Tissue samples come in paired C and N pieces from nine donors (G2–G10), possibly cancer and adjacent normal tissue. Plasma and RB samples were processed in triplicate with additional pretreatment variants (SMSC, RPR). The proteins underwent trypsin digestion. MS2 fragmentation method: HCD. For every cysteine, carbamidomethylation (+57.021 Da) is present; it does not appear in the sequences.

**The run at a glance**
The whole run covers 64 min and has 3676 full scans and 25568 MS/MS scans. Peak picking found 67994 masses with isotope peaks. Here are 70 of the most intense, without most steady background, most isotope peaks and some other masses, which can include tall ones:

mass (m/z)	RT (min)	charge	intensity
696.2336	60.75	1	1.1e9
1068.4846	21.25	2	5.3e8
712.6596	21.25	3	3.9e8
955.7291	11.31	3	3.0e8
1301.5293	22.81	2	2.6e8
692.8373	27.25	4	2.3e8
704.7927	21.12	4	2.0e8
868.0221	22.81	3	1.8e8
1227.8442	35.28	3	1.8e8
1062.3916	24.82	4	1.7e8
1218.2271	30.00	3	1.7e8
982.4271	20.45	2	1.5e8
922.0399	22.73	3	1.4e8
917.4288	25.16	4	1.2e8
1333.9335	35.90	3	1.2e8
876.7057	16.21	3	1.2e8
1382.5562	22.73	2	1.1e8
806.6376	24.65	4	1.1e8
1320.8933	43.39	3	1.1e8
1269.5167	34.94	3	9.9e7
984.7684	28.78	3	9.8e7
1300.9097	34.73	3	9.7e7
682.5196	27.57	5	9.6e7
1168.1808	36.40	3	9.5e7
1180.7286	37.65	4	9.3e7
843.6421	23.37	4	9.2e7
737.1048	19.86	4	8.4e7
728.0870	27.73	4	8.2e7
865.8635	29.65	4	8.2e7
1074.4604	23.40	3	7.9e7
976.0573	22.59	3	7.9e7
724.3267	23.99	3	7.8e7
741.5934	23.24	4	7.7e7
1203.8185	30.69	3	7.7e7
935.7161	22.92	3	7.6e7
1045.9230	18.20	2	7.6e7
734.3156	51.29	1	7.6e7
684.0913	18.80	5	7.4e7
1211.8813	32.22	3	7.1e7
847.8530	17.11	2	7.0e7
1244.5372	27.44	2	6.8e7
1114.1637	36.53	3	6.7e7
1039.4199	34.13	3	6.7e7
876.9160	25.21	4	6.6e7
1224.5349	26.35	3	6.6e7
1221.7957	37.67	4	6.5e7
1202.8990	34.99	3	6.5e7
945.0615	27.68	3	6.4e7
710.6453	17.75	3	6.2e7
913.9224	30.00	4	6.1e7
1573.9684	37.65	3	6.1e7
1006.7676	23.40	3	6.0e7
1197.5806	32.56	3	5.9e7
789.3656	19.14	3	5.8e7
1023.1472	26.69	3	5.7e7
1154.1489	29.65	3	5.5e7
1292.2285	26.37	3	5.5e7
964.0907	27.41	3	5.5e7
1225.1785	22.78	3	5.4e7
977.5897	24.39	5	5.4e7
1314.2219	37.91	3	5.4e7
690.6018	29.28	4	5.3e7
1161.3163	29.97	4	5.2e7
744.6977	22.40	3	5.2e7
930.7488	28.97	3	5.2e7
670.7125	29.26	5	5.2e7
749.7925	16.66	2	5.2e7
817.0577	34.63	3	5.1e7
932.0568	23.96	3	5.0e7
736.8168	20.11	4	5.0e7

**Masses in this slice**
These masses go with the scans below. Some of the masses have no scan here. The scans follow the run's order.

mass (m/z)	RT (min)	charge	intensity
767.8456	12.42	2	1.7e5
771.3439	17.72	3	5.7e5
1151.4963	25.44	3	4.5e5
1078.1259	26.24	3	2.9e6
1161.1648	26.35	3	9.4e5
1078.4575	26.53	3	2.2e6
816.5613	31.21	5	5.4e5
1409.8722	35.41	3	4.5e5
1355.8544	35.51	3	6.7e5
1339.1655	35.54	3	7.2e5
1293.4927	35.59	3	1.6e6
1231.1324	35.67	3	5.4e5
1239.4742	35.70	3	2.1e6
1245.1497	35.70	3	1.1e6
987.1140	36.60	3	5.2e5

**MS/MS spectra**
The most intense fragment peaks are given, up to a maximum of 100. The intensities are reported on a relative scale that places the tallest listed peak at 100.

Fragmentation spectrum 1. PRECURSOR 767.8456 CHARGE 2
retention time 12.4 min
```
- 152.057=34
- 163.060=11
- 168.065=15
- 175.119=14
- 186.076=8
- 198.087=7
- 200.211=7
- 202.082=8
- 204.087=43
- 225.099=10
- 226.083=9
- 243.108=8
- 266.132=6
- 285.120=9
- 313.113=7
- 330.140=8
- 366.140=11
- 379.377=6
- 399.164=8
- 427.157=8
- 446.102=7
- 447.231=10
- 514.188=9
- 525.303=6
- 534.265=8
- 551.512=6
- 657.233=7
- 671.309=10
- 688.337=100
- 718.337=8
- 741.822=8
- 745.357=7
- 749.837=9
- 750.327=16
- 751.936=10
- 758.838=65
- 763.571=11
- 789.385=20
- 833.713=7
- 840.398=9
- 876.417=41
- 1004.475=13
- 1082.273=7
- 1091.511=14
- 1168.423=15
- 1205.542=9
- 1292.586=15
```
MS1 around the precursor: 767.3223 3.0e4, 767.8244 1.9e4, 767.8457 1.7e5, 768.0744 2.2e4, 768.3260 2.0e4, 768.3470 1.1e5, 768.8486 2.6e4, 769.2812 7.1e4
Likeliest peptide: QNSNSQSTPGSSGQR (99%)
Assignments: 175.119 = y1, 202.082 = internal NS, 225.099 = b2-H2O, 226.083 = b2-NH3, 243.108 = b2, 313.113 = b3-NH3, 330.140 = b3, 427.157 = b4-NH3, 447.231 = y4, 514.188 = b5-NH3, 534.265 = y5, 671.309 = y7-NH3, 688.337 = y7, 758.838 = parent-H2O++, 789.385 = y8, 876.417 = y9, 1004.475 = y10, 1091.511 = y11, 1205.542 = y12, 1292.586 = y13

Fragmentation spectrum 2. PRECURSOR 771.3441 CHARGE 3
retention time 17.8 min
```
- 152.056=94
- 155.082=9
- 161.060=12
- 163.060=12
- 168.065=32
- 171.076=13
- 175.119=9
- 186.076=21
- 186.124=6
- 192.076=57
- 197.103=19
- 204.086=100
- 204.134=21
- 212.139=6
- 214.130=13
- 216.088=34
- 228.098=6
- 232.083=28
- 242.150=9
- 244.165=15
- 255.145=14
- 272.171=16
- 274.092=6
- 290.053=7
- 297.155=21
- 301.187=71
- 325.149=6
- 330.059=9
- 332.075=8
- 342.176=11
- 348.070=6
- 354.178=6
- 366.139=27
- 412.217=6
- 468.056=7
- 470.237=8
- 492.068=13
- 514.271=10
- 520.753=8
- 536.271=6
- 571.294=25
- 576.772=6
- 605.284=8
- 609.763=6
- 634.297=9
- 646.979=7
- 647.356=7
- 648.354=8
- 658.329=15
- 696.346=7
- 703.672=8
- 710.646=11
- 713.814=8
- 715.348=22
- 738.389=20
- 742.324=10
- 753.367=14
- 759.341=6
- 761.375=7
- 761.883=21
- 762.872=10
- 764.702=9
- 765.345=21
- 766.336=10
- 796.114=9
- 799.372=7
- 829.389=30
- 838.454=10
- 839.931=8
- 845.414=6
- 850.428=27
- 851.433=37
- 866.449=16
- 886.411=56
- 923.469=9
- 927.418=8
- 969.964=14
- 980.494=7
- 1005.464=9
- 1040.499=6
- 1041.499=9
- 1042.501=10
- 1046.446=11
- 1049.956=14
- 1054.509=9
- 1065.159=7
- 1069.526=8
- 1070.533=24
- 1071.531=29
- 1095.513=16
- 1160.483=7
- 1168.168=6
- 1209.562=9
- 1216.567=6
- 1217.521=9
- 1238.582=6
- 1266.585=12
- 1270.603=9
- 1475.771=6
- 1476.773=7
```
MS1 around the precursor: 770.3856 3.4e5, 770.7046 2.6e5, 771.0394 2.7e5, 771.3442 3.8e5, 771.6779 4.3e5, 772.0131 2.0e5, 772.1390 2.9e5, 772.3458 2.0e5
Likeliest peptide: GRPPSGGSGLGGDGGGCGGGGSGGGGAPR (99%)
Assignments: 175.119 = y1, 197.103 = b2-NH3, 214.130 = b2, 255.145 = y2-NH3, 272.171 = y2, 514.271 = y6, 571.294 = y7, 576.772 = b14++, 605.284 = b15++, 658.329 = y8, 696.346 = b8, 713.814 = b17++, 715.348 = y9, 742.324 = b18++, 753.367 = b9, 765.345 = parent-H2O+++, 829.389 = y11, 838.454 = a10, 866.449 = b10, 886.411 = y12, 923.469 = b11, 980.494 = b12, 1046.446 = y13, 1049.956 = y27++, 1095.513 = b13, 1160.483 = y15, 1209.562 = b15, 1217.521 = y16, 1238.582 = a16, 1266.585 = b16

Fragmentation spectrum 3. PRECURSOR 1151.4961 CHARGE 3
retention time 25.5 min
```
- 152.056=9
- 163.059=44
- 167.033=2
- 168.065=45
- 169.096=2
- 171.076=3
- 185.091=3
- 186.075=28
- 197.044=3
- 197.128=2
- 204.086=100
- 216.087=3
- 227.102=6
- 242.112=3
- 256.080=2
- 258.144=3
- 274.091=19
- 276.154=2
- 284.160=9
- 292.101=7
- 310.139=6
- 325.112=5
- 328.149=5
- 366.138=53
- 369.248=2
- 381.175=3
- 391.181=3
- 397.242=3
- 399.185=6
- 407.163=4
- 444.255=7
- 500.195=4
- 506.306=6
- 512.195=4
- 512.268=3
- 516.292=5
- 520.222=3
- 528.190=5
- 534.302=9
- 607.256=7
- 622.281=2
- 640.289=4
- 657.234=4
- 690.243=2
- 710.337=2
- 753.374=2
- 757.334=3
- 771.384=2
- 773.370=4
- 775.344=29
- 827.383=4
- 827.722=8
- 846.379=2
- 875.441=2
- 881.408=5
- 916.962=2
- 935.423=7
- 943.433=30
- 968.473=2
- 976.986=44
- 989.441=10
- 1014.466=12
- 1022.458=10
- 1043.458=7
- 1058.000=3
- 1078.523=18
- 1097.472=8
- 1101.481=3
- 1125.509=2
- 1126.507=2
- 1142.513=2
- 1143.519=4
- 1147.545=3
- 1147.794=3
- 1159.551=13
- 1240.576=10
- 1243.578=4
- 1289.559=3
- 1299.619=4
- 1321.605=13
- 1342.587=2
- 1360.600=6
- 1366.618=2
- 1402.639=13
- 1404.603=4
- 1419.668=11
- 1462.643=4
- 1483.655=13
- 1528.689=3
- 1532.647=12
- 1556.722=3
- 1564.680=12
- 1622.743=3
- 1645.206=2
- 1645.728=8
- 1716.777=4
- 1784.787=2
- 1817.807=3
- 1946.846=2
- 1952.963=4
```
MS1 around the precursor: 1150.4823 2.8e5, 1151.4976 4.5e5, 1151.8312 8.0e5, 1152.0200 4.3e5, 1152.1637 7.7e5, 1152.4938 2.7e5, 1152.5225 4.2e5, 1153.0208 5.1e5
Likeliest peptide: not identified

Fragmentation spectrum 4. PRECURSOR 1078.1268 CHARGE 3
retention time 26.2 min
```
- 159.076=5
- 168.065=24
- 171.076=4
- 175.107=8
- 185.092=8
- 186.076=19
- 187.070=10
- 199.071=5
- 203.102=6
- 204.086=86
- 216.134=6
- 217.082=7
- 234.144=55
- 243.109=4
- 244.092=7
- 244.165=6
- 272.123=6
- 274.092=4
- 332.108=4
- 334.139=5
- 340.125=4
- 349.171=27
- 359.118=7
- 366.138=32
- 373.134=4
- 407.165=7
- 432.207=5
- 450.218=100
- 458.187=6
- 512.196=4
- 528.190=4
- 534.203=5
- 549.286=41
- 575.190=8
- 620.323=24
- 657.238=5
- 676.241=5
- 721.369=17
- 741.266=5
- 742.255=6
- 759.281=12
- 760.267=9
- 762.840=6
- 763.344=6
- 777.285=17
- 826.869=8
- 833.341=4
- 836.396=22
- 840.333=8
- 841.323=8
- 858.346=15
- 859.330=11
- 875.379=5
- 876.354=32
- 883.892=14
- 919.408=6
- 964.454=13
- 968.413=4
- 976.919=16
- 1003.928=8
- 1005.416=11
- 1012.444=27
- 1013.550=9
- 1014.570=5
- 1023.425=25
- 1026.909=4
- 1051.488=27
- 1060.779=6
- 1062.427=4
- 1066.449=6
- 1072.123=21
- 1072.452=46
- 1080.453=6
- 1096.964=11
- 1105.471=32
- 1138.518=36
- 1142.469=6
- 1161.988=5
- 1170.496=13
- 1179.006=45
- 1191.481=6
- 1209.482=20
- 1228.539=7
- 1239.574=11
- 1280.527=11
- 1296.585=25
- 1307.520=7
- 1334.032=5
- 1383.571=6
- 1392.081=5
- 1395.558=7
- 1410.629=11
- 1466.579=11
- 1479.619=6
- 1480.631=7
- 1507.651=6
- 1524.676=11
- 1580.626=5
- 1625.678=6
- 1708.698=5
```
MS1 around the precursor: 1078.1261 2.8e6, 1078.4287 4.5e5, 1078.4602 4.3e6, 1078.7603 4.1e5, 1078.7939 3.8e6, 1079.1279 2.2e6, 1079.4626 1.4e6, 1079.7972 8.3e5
Likeliest peptide: TTSEDNEVFGEADANQNNGTSSQDTAVTDSK (99%)
Assignments: 159.076 = internal GT, 175.107 = a2, 185.092 = b2-H2O, 187.070 = internal GE, 199.071 = internal SE-H2O, 203.102 = b2, 216.134 = y2-H2O, 217.082 = internal SE, 234.144 = y2, 243.109 = internal NQ, 244.092 = internal NE, 272.123 = b3-H2O, 332.108 = internal SED, 334.139 = internal FGE, 349.171 = y3, 359.118 = internal EDN, 373.134 = internal GEAD, 432.207 = y4-H2O, 450.218 = y4, 458.187 = internal DNEV, 534.203 = b5, 549.286 = y5, 620.323 = y6, 721.369 = y7, 759.281 = b7-H2O, 760.267 = b7-NH3, 762.840 = y15++, 763.344 = y15++ 13C, 777.285 = b7, 826.869 = y16++, 836.396 = y8, 858.346 = b8-H2O, 859.330 = b8-NH3, 875.379 = y17-NH3++, 876.354 = b8, 883.892 = y17++, 919.408 = y18++, 964.454 = y9, 968.413 = y19-NH3++, 976.919 = y19++, 1003.928 = y20-NH3++, 1005.416 = b9-H2O, 1012.444 = y20++, 1023.425 = b9, 1051.488 = y10, 1062.427 = b10-H2O, 1072.123 = parent-H2O+++, 1072.452 = parent-NH3+++, 1080.453 = b10, 1096.964 = y22-NH3++, 1105.471 = y22++, 1138.518 = y11, 1170.496 = y23-NH3++, 1179.006 = y23++, 1191.481 = b11-H2O, 1209.482 = b11, 1228.539 = y24++, 1239.574 = y12, 1280.527 = b12, 1296.585 = y13, 1395.558 = b13, 1410.629 = y14, 1466.579 = b14, 1507.651 = y15-NH3, 1524.676 = y15, 1580.626 = b15, 1708.698 = b16

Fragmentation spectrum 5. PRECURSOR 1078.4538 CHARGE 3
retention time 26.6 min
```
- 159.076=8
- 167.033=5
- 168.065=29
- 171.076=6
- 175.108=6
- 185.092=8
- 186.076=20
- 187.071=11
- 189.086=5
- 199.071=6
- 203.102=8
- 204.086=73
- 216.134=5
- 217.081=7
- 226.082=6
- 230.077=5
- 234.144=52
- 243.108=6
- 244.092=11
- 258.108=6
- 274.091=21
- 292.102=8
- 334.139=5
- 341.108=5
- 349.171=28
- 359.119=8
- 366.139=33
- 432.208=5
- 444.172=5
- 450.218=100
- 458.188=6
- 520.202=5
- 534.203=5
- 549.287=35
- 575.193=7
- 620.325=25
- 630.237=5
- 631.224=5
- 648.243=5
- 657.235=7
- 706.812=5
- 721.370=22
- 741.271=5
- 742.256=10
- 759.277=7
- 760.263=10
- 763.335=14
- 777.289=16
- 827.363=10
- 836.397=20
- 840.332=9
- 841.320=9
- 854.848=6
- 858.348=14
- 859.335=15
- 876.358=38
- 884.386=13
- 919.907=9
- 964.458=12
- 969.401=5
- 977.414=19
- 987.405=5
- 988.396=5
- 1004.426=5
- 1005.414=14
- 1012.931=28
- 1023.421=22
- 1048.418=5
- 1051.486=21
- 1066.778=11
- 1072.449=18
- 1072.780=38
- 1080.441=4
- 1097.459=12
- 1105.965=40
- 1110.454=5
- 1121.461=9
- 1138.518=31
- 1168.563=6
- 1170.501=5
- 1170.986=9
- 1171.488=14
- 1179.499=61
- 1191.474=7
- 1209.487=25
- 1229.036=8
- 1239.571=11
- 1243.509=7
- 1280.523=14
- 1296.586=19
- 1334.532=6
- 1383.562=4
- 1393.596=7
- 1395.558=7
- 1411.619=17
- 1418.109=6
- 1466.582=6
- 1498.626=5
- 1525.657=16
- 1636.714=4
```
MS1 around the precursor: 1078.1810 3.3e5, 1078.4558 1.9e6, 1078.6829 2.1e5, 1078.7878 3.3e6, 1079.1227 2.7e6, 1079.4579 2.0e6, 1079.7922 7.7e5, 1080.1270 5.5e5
Against scan 4, this peptide measures about 0.98 Da heavier. Recurring here: that scan's y6, y7, y8, y9, y10, y11, y12 and y13. Moved by the same mass, divided by the ion's charge: scan 4's y14 to 1411.619, y15 to 1525.657, y15++ to 763.335, y16++ to 827.363, y17++ to 884.386.
Likeliest peptide: TTSEDNEVFGEADANQNN[Deamidated]GTSSQDTAVTDSK (98%)
Assignments: 159.076 = internal GT, 171.076 = internal TS-H2O, 175.108 = a2, 185.092 = b2-H2O, 187.071 = internal GE, 189.086 = internal TS, 199.071 = internal SE-H2O, 203.102 = b2, 216.134 = y2-H2O, 217.081 = internal SE, 226.082 = internal NE-H2O, 230.077 = internal DN, 234.144 = y2, 243.108 = internal NQ, 244.092 = internal NE, 258.108 = internal GEA, 334.139 = internal FGE, 341.108 = internal EDN-H2O, 349.171 = y3, 359.119 = internal EDN, 432.208 = y4-H2O, 450.218 = y4, 458.188 = internal DNEV, 534.203 = b5, 549.287 = y5, 620.325 = y6, 630.237 = b6-H2O, 631.224 = b6-NH3, 648.243 = b6, 721.370 = y7, 759.277 = b7-H2O, 760.263 = b7-NH3, 763.335 = y15++, 777.289 = b7, 827.363 = y16++, 836.397 = y8, 858.348 = b8-H2O, 859.335 = b8-NH3, 876.358 = b8, 884.386 = y17++, 919.907 = y18++, 964.458 = y9, 977.414 = y19++, 1004.426 = y20-NH3++, 1005.414 = b9-H2O, 1012.931 = y20++, 1023.421 = b9, 1051.486 = y10, 1072.449 = parent-H2O+++, 1072.780 = parent-NH3+++, 1080.441 = b10, 1097.459 = y22-NH3++, 1105.965 = y22++, 1138.518 = y11, 1170.501 = y23-H2O++, 1170.986 = y23-NH3++, 1171.488 = y23-NH3++ 13C, 1179.499 = y23++, 1191.474 = b11-H2O, 1209.487 = b11, 1229.036 = y24++, 1239.571 = y12, 1280.523 = b12, 1296.586 = y13, 1393.596 = y14-H2O, 1395.558 = b13, 1411.619 = y14, 1466.582 = b14, 1525.657 = y15

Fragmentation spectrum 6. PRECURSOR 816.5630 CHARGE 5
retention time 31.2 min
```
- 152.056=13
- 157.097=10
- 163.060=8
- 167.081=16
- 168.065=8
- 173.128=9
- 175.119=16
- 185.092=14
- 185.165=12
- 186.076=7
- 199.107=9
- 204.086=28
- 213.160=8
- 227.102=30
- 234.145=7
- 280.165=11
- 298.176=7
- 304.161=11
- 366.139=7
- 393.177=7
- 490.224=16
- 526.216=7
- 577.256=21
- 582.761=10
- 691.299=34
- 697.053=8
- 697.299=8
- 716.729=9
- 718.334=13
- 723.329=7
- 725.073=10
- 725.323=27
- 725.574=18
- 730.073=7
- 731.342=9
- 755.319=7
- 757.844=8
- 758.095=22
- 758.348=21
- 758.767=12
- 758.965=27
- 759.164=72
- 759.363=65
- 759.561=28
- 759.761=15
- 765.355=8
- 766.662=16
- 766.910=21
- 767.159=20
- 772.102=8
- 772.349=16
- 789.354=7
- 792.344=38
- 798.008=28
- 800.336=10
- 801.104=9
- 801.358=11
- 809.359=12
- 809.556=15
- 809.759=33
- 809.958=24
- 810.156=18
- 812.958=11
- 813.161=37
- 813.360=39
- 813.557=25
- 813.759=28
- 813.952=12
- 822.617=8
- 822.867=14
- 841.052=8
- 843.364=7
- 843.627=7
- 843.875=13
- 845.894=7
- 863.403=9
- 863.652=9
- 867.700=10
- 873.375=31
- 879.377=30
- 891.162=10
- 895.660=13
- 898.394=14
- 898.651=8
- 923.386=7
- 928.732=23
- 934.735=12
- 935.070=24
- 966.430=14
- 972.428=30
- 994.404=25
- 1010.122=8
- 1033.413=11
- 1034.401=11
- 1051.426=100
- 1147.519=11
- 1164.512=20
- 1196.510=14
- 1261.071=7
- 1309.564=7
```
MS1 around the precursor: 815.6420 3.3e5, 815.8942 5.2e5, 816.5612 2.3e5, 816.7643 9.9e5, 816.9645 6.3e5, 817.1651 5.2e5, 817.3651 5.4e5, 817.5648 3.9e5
Likeliest peptide: EDSCHRLS[Phospho]PVKGEFHQEFQPEPSLLGDSTNSGEER (70%); or EDS[Phospho]CHRLSPVKGEFHQEFQPEPSLLGDSTNSGEER (10%)
These differ only in where the modification sits.
Assignments under the best match: 175.119 = y1, 280.165 = internal PSL-H2O, 298.176 = internal PSL, 304.161 = y2, 490.224 = y4, 526.216 = y10++, 577.256 = y5, 582.761 = y11++, 691.299 = y6, 731.342 = y14++, 755.319 = b18+++, 792.344 = y7, 798.008 = b19+++, 812.958 = parent-H2O^5, 813.161 = parent-NH3^5, 813.360 = parent-NH3^5 13C, 813.557 = parent-NH3^5 13C2, 813.759 = parent-NH3^5 13C3, 873.375 = b21+++, 879.377 = y8, 934.735 = b23+++, 935.070 = b23+++ 13C, 972.428 = b24+++, 994.404 = y9, 1010.122 = b25+++, 1033.413 = y10-H2O, 1034.401 = y10-NH3, 1051.426 = y10, 1147.519 = b19-H3PO4++, 1164.512 = y11, 1196.510 = b19++, 1309.564 = b21++

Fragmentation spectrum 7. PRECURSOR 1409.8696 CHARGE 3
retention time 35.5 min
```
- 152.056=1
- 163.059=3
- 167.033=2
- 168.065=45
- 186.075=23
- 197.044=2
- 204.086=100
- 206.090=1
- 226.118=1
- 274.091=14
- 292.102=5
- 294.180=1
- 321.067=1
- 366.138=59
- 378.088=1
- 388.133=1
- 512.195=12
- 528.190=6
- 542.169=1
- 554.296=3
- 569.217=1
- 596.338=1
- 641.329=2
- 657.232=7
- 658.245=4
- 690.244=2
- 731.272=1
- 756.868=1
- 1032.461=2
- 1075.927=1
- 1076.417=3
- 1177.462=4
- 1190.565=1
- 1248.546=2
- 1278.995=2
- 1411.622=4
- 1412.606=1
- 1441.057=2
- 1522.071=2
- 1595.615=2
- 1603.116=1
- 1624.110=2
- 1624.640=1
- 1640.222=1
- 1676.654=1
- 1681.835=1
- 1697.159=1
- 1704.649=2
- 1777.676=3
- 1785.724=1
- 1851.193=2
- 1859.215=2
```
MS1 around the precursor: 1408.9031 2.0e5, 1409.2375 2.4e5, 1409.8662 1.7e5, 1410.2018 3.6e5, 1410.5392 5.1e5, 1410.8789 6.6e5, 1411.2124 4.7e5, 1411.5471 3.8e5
Likeliest peptide: CCGFTNYTDFEDSPYFK plus an N-glycan near 2077 Da; its composition is open (90%)
Assignments: 168.065 = HexNAc-2H2O, 186.075 = HexNAc-H2O, 204.086 = HexNAc, 294.180 = y2, 321.067 = b2, 366.138 = HexHexNAc, 378.088 = b3, 512.195 = HexHexNAcFuc, 528.190 = Hex2HexNAc, 554.296 = y4, 641.329 = y5, 1032.461 = y8, 1075.927 = Y0++, 1177.462 = Y1++, 1248.546 = y10, 1278.995 = Y2++, 1411.622 = y11, 1441.057 = Y4++, 1522.071 = Y5++

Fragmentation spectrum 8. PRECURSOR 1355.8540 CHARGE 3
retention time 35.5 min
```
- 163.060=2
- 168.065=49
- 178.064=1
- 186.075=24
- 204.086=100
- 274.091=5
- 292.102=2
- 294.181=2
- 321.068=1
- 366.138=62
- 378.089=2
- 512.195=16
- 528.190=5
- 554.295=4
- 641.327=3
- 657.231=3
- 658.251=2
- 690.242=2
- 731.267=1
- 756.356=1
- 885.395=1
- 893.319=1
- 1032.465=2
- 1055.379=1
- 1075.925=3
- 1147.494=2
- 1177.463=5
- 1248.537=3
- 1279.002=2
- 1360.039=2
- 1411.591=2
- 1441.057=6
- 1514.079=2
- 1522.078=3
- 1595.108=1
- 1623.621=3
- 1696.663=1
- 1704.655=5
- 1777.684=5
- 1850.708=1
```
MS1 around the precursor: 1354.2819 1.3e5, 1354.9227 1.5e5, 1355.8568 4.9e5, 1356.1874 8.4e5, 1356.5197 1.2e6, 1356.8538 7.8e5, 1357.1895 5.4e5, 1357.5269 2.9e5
Likeliest peptide: CCGFTNYTDFEDSPYFK carrying about 1915 Da of N-glycan of unsettled composition (90%)
Assignments: 168.065 = HexNAc-2H2O, 186.075 = HexNAc-H2O, 204.086 = HexNAc, 294.181 = y2, 321.068 = b2, 366.138 = HexHexNAc, 378.089 = b3, 512.195 = HexHexNAcFuc, 528.190 = Hex2HexNAc, 554.295 = y4, 641.327 = y5, 756.356 = y6, 885.395 = y7, 1032.465 = y8, 1075.925 = Y0++, 1147.494 = y9, 1177.463 = Y1++, 1248.537 = y10, 1279.002 = Y2++, 1360.039 = Y3++, 1411.591 = y11, 1441.057 = Y4++, 1522.078 = Y5++

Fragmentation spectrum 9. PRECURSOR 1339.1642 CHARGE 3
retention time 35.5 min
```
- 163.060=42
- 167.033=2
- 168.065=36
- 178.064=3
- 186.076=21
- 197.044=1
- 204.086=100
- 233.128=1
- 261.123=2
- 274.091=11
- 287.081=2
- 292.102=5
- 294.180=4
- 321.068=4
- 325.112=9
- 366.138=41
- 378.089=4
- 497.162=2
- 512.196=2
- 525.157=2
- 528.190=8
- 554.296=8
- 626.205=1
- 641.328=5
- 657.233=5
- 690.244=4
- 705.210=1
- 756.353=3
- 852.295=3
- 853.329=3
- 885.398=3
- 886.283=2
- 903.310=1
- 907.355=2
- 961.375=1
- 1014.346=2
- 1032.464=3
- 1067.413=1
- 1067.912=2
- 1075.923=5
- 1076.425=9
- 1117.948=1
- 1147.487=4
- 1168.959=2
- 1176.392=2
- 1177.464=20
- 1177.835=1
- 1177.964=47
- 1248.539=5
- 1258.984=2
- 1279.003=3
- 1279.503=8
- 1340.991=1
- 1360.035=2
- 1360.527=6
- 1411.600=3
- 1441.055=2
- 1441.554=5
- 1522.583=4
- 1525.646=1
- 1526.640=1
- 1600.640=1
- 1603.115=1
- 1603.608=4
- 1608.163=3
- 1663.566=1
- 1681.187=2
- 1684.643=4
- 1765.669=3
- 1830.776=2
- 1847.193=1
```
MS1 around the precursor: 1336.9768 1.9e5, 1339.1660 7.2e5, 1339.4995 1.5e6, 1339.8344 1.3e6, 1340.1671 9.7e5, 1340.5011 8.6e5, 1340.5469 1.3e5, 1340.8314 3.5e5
Likeliest peptide: CCGFTNYTDFEDSPYFK carrying about 1865 Da of N-glycan of unsettled composition (90%)
Assignments: 168.065 = HexNAc-2H2O, 186.076 = HexNAc-H2O, 204.086 = HexNAc, 233.128 = internal PY-CO, 261.123 = internal PY, 294.180 = y2, 321.068 = b2, 366.138 = HexHexNAc, 378.089 = b3, 497.162 = a4, 525.157 = b4, 528.190 = Hex2HexNAc, 554.296 = y4, 626.205 = b5, 641.328 = y5, 756.353 = y6, 885.398 = y7, 886.283 = b7-NH3, 903.310 = b7, 1032.464 = y8, 1075.923 = Y0++, 1076.425 = Y0++ 13C, 1147.487 = y9, 1177.464 = Y1++, 1177.964 = Y1++ 13C, 1248.539 = y10, 1279.003 = Y2++, 1279.503 = Y2++ 13C, 1360.035 = Y3++, 1360.527 = Y3++ 13C, 1411.600 = y11, 1441.055 = Y4++, 1525.646 = y12, 1526.640 = y12 13C, 1830.776 = y15

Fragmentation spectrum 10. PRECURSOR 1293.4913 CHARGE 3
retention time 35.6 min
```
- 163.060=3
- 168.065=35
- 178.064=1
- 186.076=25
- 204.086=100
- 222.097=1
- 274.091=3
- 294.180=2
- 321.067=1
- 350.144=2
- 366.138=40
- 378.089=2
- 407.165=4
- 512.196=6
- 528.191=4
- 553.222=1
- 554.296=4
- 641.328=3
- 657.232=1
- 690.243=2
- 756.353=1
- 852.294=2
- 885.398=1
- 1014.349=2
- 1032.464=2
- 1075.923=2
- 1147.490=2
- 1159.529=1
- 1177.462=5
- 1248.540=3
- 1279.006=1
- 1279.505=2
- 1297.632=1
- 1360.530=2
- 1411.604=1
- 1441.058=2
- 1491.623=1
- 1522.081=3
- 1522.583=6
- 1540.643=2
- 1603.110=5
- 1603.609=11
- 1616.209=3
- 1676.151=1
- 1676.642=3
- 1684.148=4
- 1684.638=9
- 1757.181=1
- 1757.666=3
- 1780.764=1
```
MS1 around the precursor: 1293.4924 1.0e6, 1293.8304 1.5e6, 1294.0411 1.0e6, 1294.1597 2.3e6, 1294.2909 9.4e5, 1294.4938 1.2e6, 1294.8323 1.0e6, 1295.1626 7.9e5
Likeliest peptide: CCGFTN[Glycan:HexNAc3Hex6Fuc1]YTDFEDSPYFK (90%)
Assignments: 168.065 = HexNAc-2H2O, 186.076 = HexNAc-H2O, 204.086 = HexNAc, 294.180 = y2, 321.067 = b2, 366.138 = HexHexNAc, 378.089 = b3, 512.196 = HexHexNAcFuc, 528.191 = Hex2HexNAc, 554.296 = y4, 641.328 = y5, 756.353 = y6, 885.398 = y7, 1032.464 = y8, 1075.923 = Y0++, 1147.490 = y9, 1177.462 = Y1++, 1248.540 = y10, 1279.006 = Y2++, 1279.505 = Y2++ 13C, 1411.604 = y11, 1441.058 = Y4++, 1522.081 = Y5++, 1522.583 = Y5++ 13C

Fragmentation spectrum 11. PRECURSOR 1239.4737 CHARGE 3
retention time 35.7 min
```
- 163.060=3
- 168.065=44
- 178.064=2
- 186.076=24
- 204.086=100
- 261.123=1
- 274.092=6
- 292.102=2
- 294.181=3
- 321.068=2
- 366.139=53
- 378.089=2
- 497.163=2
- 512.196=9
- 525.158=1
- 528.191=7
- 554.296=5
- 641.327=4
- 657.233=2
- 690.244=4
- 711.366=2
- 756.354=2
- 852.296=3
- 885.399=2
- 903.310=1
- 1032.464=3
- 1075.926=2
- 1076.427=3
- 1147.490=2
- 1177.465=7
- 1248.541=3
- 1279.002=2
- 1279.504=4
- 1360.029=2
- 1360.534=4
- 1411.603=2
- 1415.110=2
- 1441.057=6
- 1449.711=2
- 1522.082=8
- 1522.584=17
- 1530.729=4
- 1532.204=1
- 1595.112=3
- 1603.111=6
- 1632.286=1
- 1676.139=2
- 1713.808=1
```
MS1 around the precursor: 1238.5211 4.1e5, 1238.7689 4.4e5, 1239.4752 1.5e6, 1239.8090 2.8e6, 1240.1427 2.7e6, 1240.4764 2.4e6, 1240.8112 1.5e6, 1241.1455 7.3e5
Likeliest peptide: CCGFTNYTDFEDSPYFK plus an N-glycan near 1566 Da; its composition is open (90%)
Assignments: 168.065 = HexNAc-2H2O, 186.076 = HexNAc-H2O, 204.086 = HexNAc, 261.123 = internal PY, 294.181 = y2, 321.068 = b2, 366.139 = HexHexNAc, 378.089 = b3, 497.163 = a4, 512.196 = HexHexNAcFuc, 525.158 = b4, 528.191 = Hex2HexNAc, 554.296 = y4, 641.327 = y5, 756.354 = y6, 885.399 = y7, 903.310 = b7, 1032.464 = y8, 1075.926 = Y0++, 1076.427 = Y0++ 13C, 1147.490 = y9, 1177.465 = Y1++, 1248.541 = y10, 1279.002 = Y2++, 1279.504 = Y2++ 13C, 1360.029 = Y3++, 1360.534 = Y3++ 13C, 1411.603 = y11, 1441.057 = Y4++, 1522.082 = Y5++, 1522.584 = Y5++ 13C

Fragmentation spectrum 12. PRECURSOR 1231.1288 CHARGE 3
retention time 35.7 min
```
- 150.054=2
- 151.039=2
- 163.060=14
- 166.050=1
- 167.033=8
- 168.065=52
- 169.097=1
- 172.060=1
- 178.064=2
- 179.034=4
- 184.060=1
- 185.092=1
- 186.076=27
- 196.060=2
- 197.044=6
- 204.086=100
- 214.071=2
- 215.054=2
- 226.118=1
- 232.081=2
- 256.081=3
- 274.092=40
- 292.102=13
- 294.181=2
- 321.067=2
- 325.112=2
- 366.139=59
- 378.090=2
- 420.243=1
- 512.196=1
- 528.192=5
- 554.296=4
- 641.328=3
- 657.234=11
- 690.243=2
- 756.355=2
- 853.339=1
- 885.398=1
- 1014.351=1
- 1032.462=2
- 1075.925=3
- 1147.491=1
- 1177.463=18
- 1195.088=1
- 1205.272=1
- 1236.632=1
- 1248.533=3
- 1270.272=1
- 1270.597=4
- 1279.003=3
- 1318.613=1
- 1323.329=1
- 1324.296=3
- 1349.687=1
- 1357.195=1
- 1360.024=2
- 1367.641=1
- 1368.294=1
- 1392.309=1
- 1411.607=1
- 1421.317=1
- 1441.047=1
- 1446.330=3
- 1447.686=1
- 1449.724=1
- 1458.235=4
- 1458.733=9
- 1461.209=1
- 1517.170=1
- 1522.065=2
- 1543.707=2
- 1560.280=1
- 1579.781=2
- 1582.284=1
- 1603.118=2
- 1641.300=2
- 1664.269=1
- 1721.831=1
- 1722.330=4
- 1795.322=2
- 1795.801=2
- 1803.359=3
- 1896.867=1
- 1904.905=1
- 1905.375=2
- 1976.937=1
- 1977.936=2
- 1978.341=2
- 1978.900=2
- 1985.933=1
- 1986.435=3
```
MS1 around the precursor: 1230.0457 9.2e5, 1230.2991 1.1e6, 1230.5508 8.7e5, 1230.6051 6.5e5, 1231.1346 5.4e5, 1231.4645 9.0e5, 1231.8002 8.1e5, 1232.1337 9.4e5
Likeliest peptide: CCGFTNYTDFEDSPYFK plus an N-glycan near 1541 Da; its composition is open (90%)
Assignments: 168.065 = HexNAc-2H2O, 185.092 = internal SP, 186.076 = HexNAc-H2O, 204.086 = HexNAc, 294.181 = y2, 321.067 = b2, 366.139 = HexHexNAc, 378.090 = b3, 528.192 = Hex2HexNAc, 554.296 = y4, 641.328 = y5, 756.355 = y6, 885.398 = y7, 1032.462 = y8, 1075.925 = Y0++, 1147.491 = y9, 1177.463 = Y1++, 1248.533 = y10, 1279.003 = Y2++, 1360.024 = Y3++, 1411.607 = y11, 1441.047 = Y4++

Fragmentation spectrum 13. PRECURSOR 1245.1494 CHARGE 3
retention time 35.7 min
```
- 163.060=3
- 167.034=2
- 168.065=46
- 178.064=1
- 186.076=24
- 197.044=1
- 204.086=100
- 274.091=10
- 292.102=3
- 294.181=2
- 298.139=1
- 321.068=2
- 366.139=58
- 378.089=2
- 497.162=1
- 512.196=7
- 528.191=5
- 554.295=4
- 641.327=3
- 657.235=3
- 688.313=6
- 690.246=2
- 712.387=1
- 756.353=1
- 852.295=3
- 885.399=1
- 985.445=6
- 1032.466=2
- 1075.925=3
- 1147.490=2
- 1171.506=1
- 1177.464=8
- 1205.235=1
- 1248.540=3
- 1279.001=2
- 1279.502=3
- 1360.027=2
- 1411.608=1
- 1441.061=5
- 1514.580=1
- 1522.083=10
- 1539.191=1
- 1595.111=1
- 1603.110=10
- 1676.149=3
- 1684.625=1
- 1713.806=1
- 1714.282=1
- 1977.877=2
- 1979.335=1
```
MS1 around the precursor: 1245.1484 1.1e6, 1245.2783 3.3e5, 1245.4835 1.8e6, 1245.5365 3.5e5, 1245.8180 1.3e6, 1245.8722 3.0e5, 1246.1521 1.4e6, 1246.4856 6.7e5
Likeliest peptide: CCGFTNYTDFEDSPYFK plus an N-glycan near 1582 Da; its composition is open, taking the precursor as the M+1 isotope peak (90%)
Assignments: 168.065 = HexNAc-2H2O, 186.076 = HexNAc-H2O, 204.086 = HexNAc, 294.181 = y2, 321.068 = b2, 366.139 = HexHexNAc, 378.089 = b3, 528.191 = Hex2HexNAc, 554.295 = y4, 641.327 = y5, 756.353 = y6, 885.399 = y7, 1032.466 = y8, 1075.925 = Y0++, 1147.490 = y9, 1177.464 = Y1++, 1248.540 = y10, 1279.001 = Y2++, 1279.502 = Y2++ 13C, 1360.027 = Y3++, 1411.608 = y11, 1441.061 = Y4++, 1522.083 = Y5++

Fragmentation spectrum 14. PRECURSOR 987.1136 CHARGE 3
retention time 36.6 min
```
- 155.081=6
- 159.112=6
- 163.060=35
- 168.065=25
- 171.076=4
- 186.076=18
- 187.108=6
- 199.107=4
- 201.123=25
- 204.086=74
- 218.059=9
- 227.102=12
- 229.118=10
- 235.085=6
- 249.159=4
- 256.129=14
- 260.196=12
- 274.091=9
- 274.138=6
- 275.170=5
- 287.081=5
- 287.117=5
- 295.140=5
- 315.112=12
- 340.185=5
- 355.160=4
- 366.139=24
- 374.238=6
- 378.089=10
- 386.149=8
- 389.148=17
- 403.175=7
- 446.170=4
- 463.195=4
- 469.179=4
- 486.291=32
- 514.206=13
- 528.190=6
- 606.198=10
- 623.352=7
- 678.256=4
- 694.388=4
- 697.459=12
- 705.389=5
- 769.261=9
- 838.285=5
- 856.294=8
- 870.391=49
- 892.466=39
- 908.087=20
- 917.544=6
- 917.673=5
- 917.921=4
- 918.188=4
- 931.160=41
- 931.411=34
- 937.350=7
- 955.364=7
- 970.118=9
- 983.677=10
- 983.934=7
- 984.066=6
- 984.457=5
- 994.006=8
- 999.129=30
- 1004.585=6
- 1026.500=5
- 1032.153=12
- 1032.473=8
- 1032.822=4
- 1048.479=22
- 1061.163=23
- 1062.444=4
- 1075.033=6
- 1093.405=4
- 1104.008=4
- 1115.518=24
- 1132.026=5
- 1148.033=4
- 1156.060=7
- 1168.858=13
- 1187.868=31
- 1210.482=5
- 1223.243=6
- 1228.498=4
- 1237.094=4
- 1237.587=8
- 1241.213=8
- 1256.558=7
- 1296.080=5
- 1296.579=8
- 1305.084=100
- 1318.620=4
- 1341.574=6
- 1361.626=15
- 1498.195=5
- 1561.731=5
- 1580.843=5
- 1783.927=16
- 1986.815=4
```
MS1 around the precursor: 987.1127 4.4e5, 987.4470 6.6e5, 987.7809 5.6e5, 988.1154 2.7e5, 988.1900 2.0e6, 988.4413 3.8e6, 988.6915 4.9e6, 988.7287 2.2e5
Likeliest peptide: IYNWSGYPLLVQK, glycosylated (about 1378 Da of glycan, composition uncertain) (90%)
Assignments: 168.065 = HexNAc-2H2O, 186.076 = HexNAc-H2O, 204.086 = HexNAc, 249.159 = a2, 275.170 = y2, 366.139 = HexHexNAc, 374.238 = y3, 528.190 = Hex2HexNAc, 697.459 = y6, 892.466 = Y1++, 917.544 = y8, 994.006 = Y2++, 1004.585 = y9, 1075.033 = Y3++, 1156.060 = Y4++, 1237.094 = Y5++, 1237.587 = Y5++ 13C, 1580.843 = Y0, 1783.927 = Y1

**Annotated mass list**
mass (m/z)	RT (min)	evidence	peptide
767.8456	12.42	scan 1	QNSNSQSTPGSSGQR
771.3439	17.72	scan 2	GRPPSGGSGLGGDGGGCGGGGSGGGGAPR
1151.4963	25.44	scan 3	unassigned
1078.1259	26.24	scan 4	TTSEDNEVFGEADANQNNGTSSQDTAVTDSK
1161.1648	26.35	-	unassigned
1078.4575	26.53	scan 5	TTSEDNEVFGEADANQNN[Deamidated]GTSSQDTAVTDSK
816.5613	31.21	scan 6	EDSCHRLS[Phospho]PVKGEFHQEFQPEPSLLGDSTNSGEER (uncertain)
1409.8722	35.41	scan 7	CCGFTNYTDFEDSPYFK carrying about 2077 Da of N-glycan of unsettled composition
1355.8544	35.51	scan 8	CCGFTNYTDFEDSPYFK with an N-glycan of about 1915 Da, composition not settled
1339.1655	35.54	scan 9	CCGFTNYTDFEDSPYFK plus an N-glycan near 1865 Da; its composition is open
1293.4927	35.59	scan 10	CCGFTN[Glycan:HexNAc3Hex6Fuc1]YTDFEDSPYFK
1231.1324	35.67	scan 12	CCGFTNYTDFEDSPYFK carrying about 1541 Da of N-glycan of unsettled composition
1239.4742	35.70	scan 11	CCGFTNYTDFEDSPYFK, glycosylated (about 1566 Da of glycan, composition uncertain)
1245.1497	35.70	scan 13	CCGFTNYTDFEDSPYFK with an N-glycan of about 1582 Da, composition not settled, taking the precursor as the M+1 isotope peak
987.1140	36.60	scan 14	IYNWSGYPLLVQK plus an N-glycan near 1378 Da; its composition is open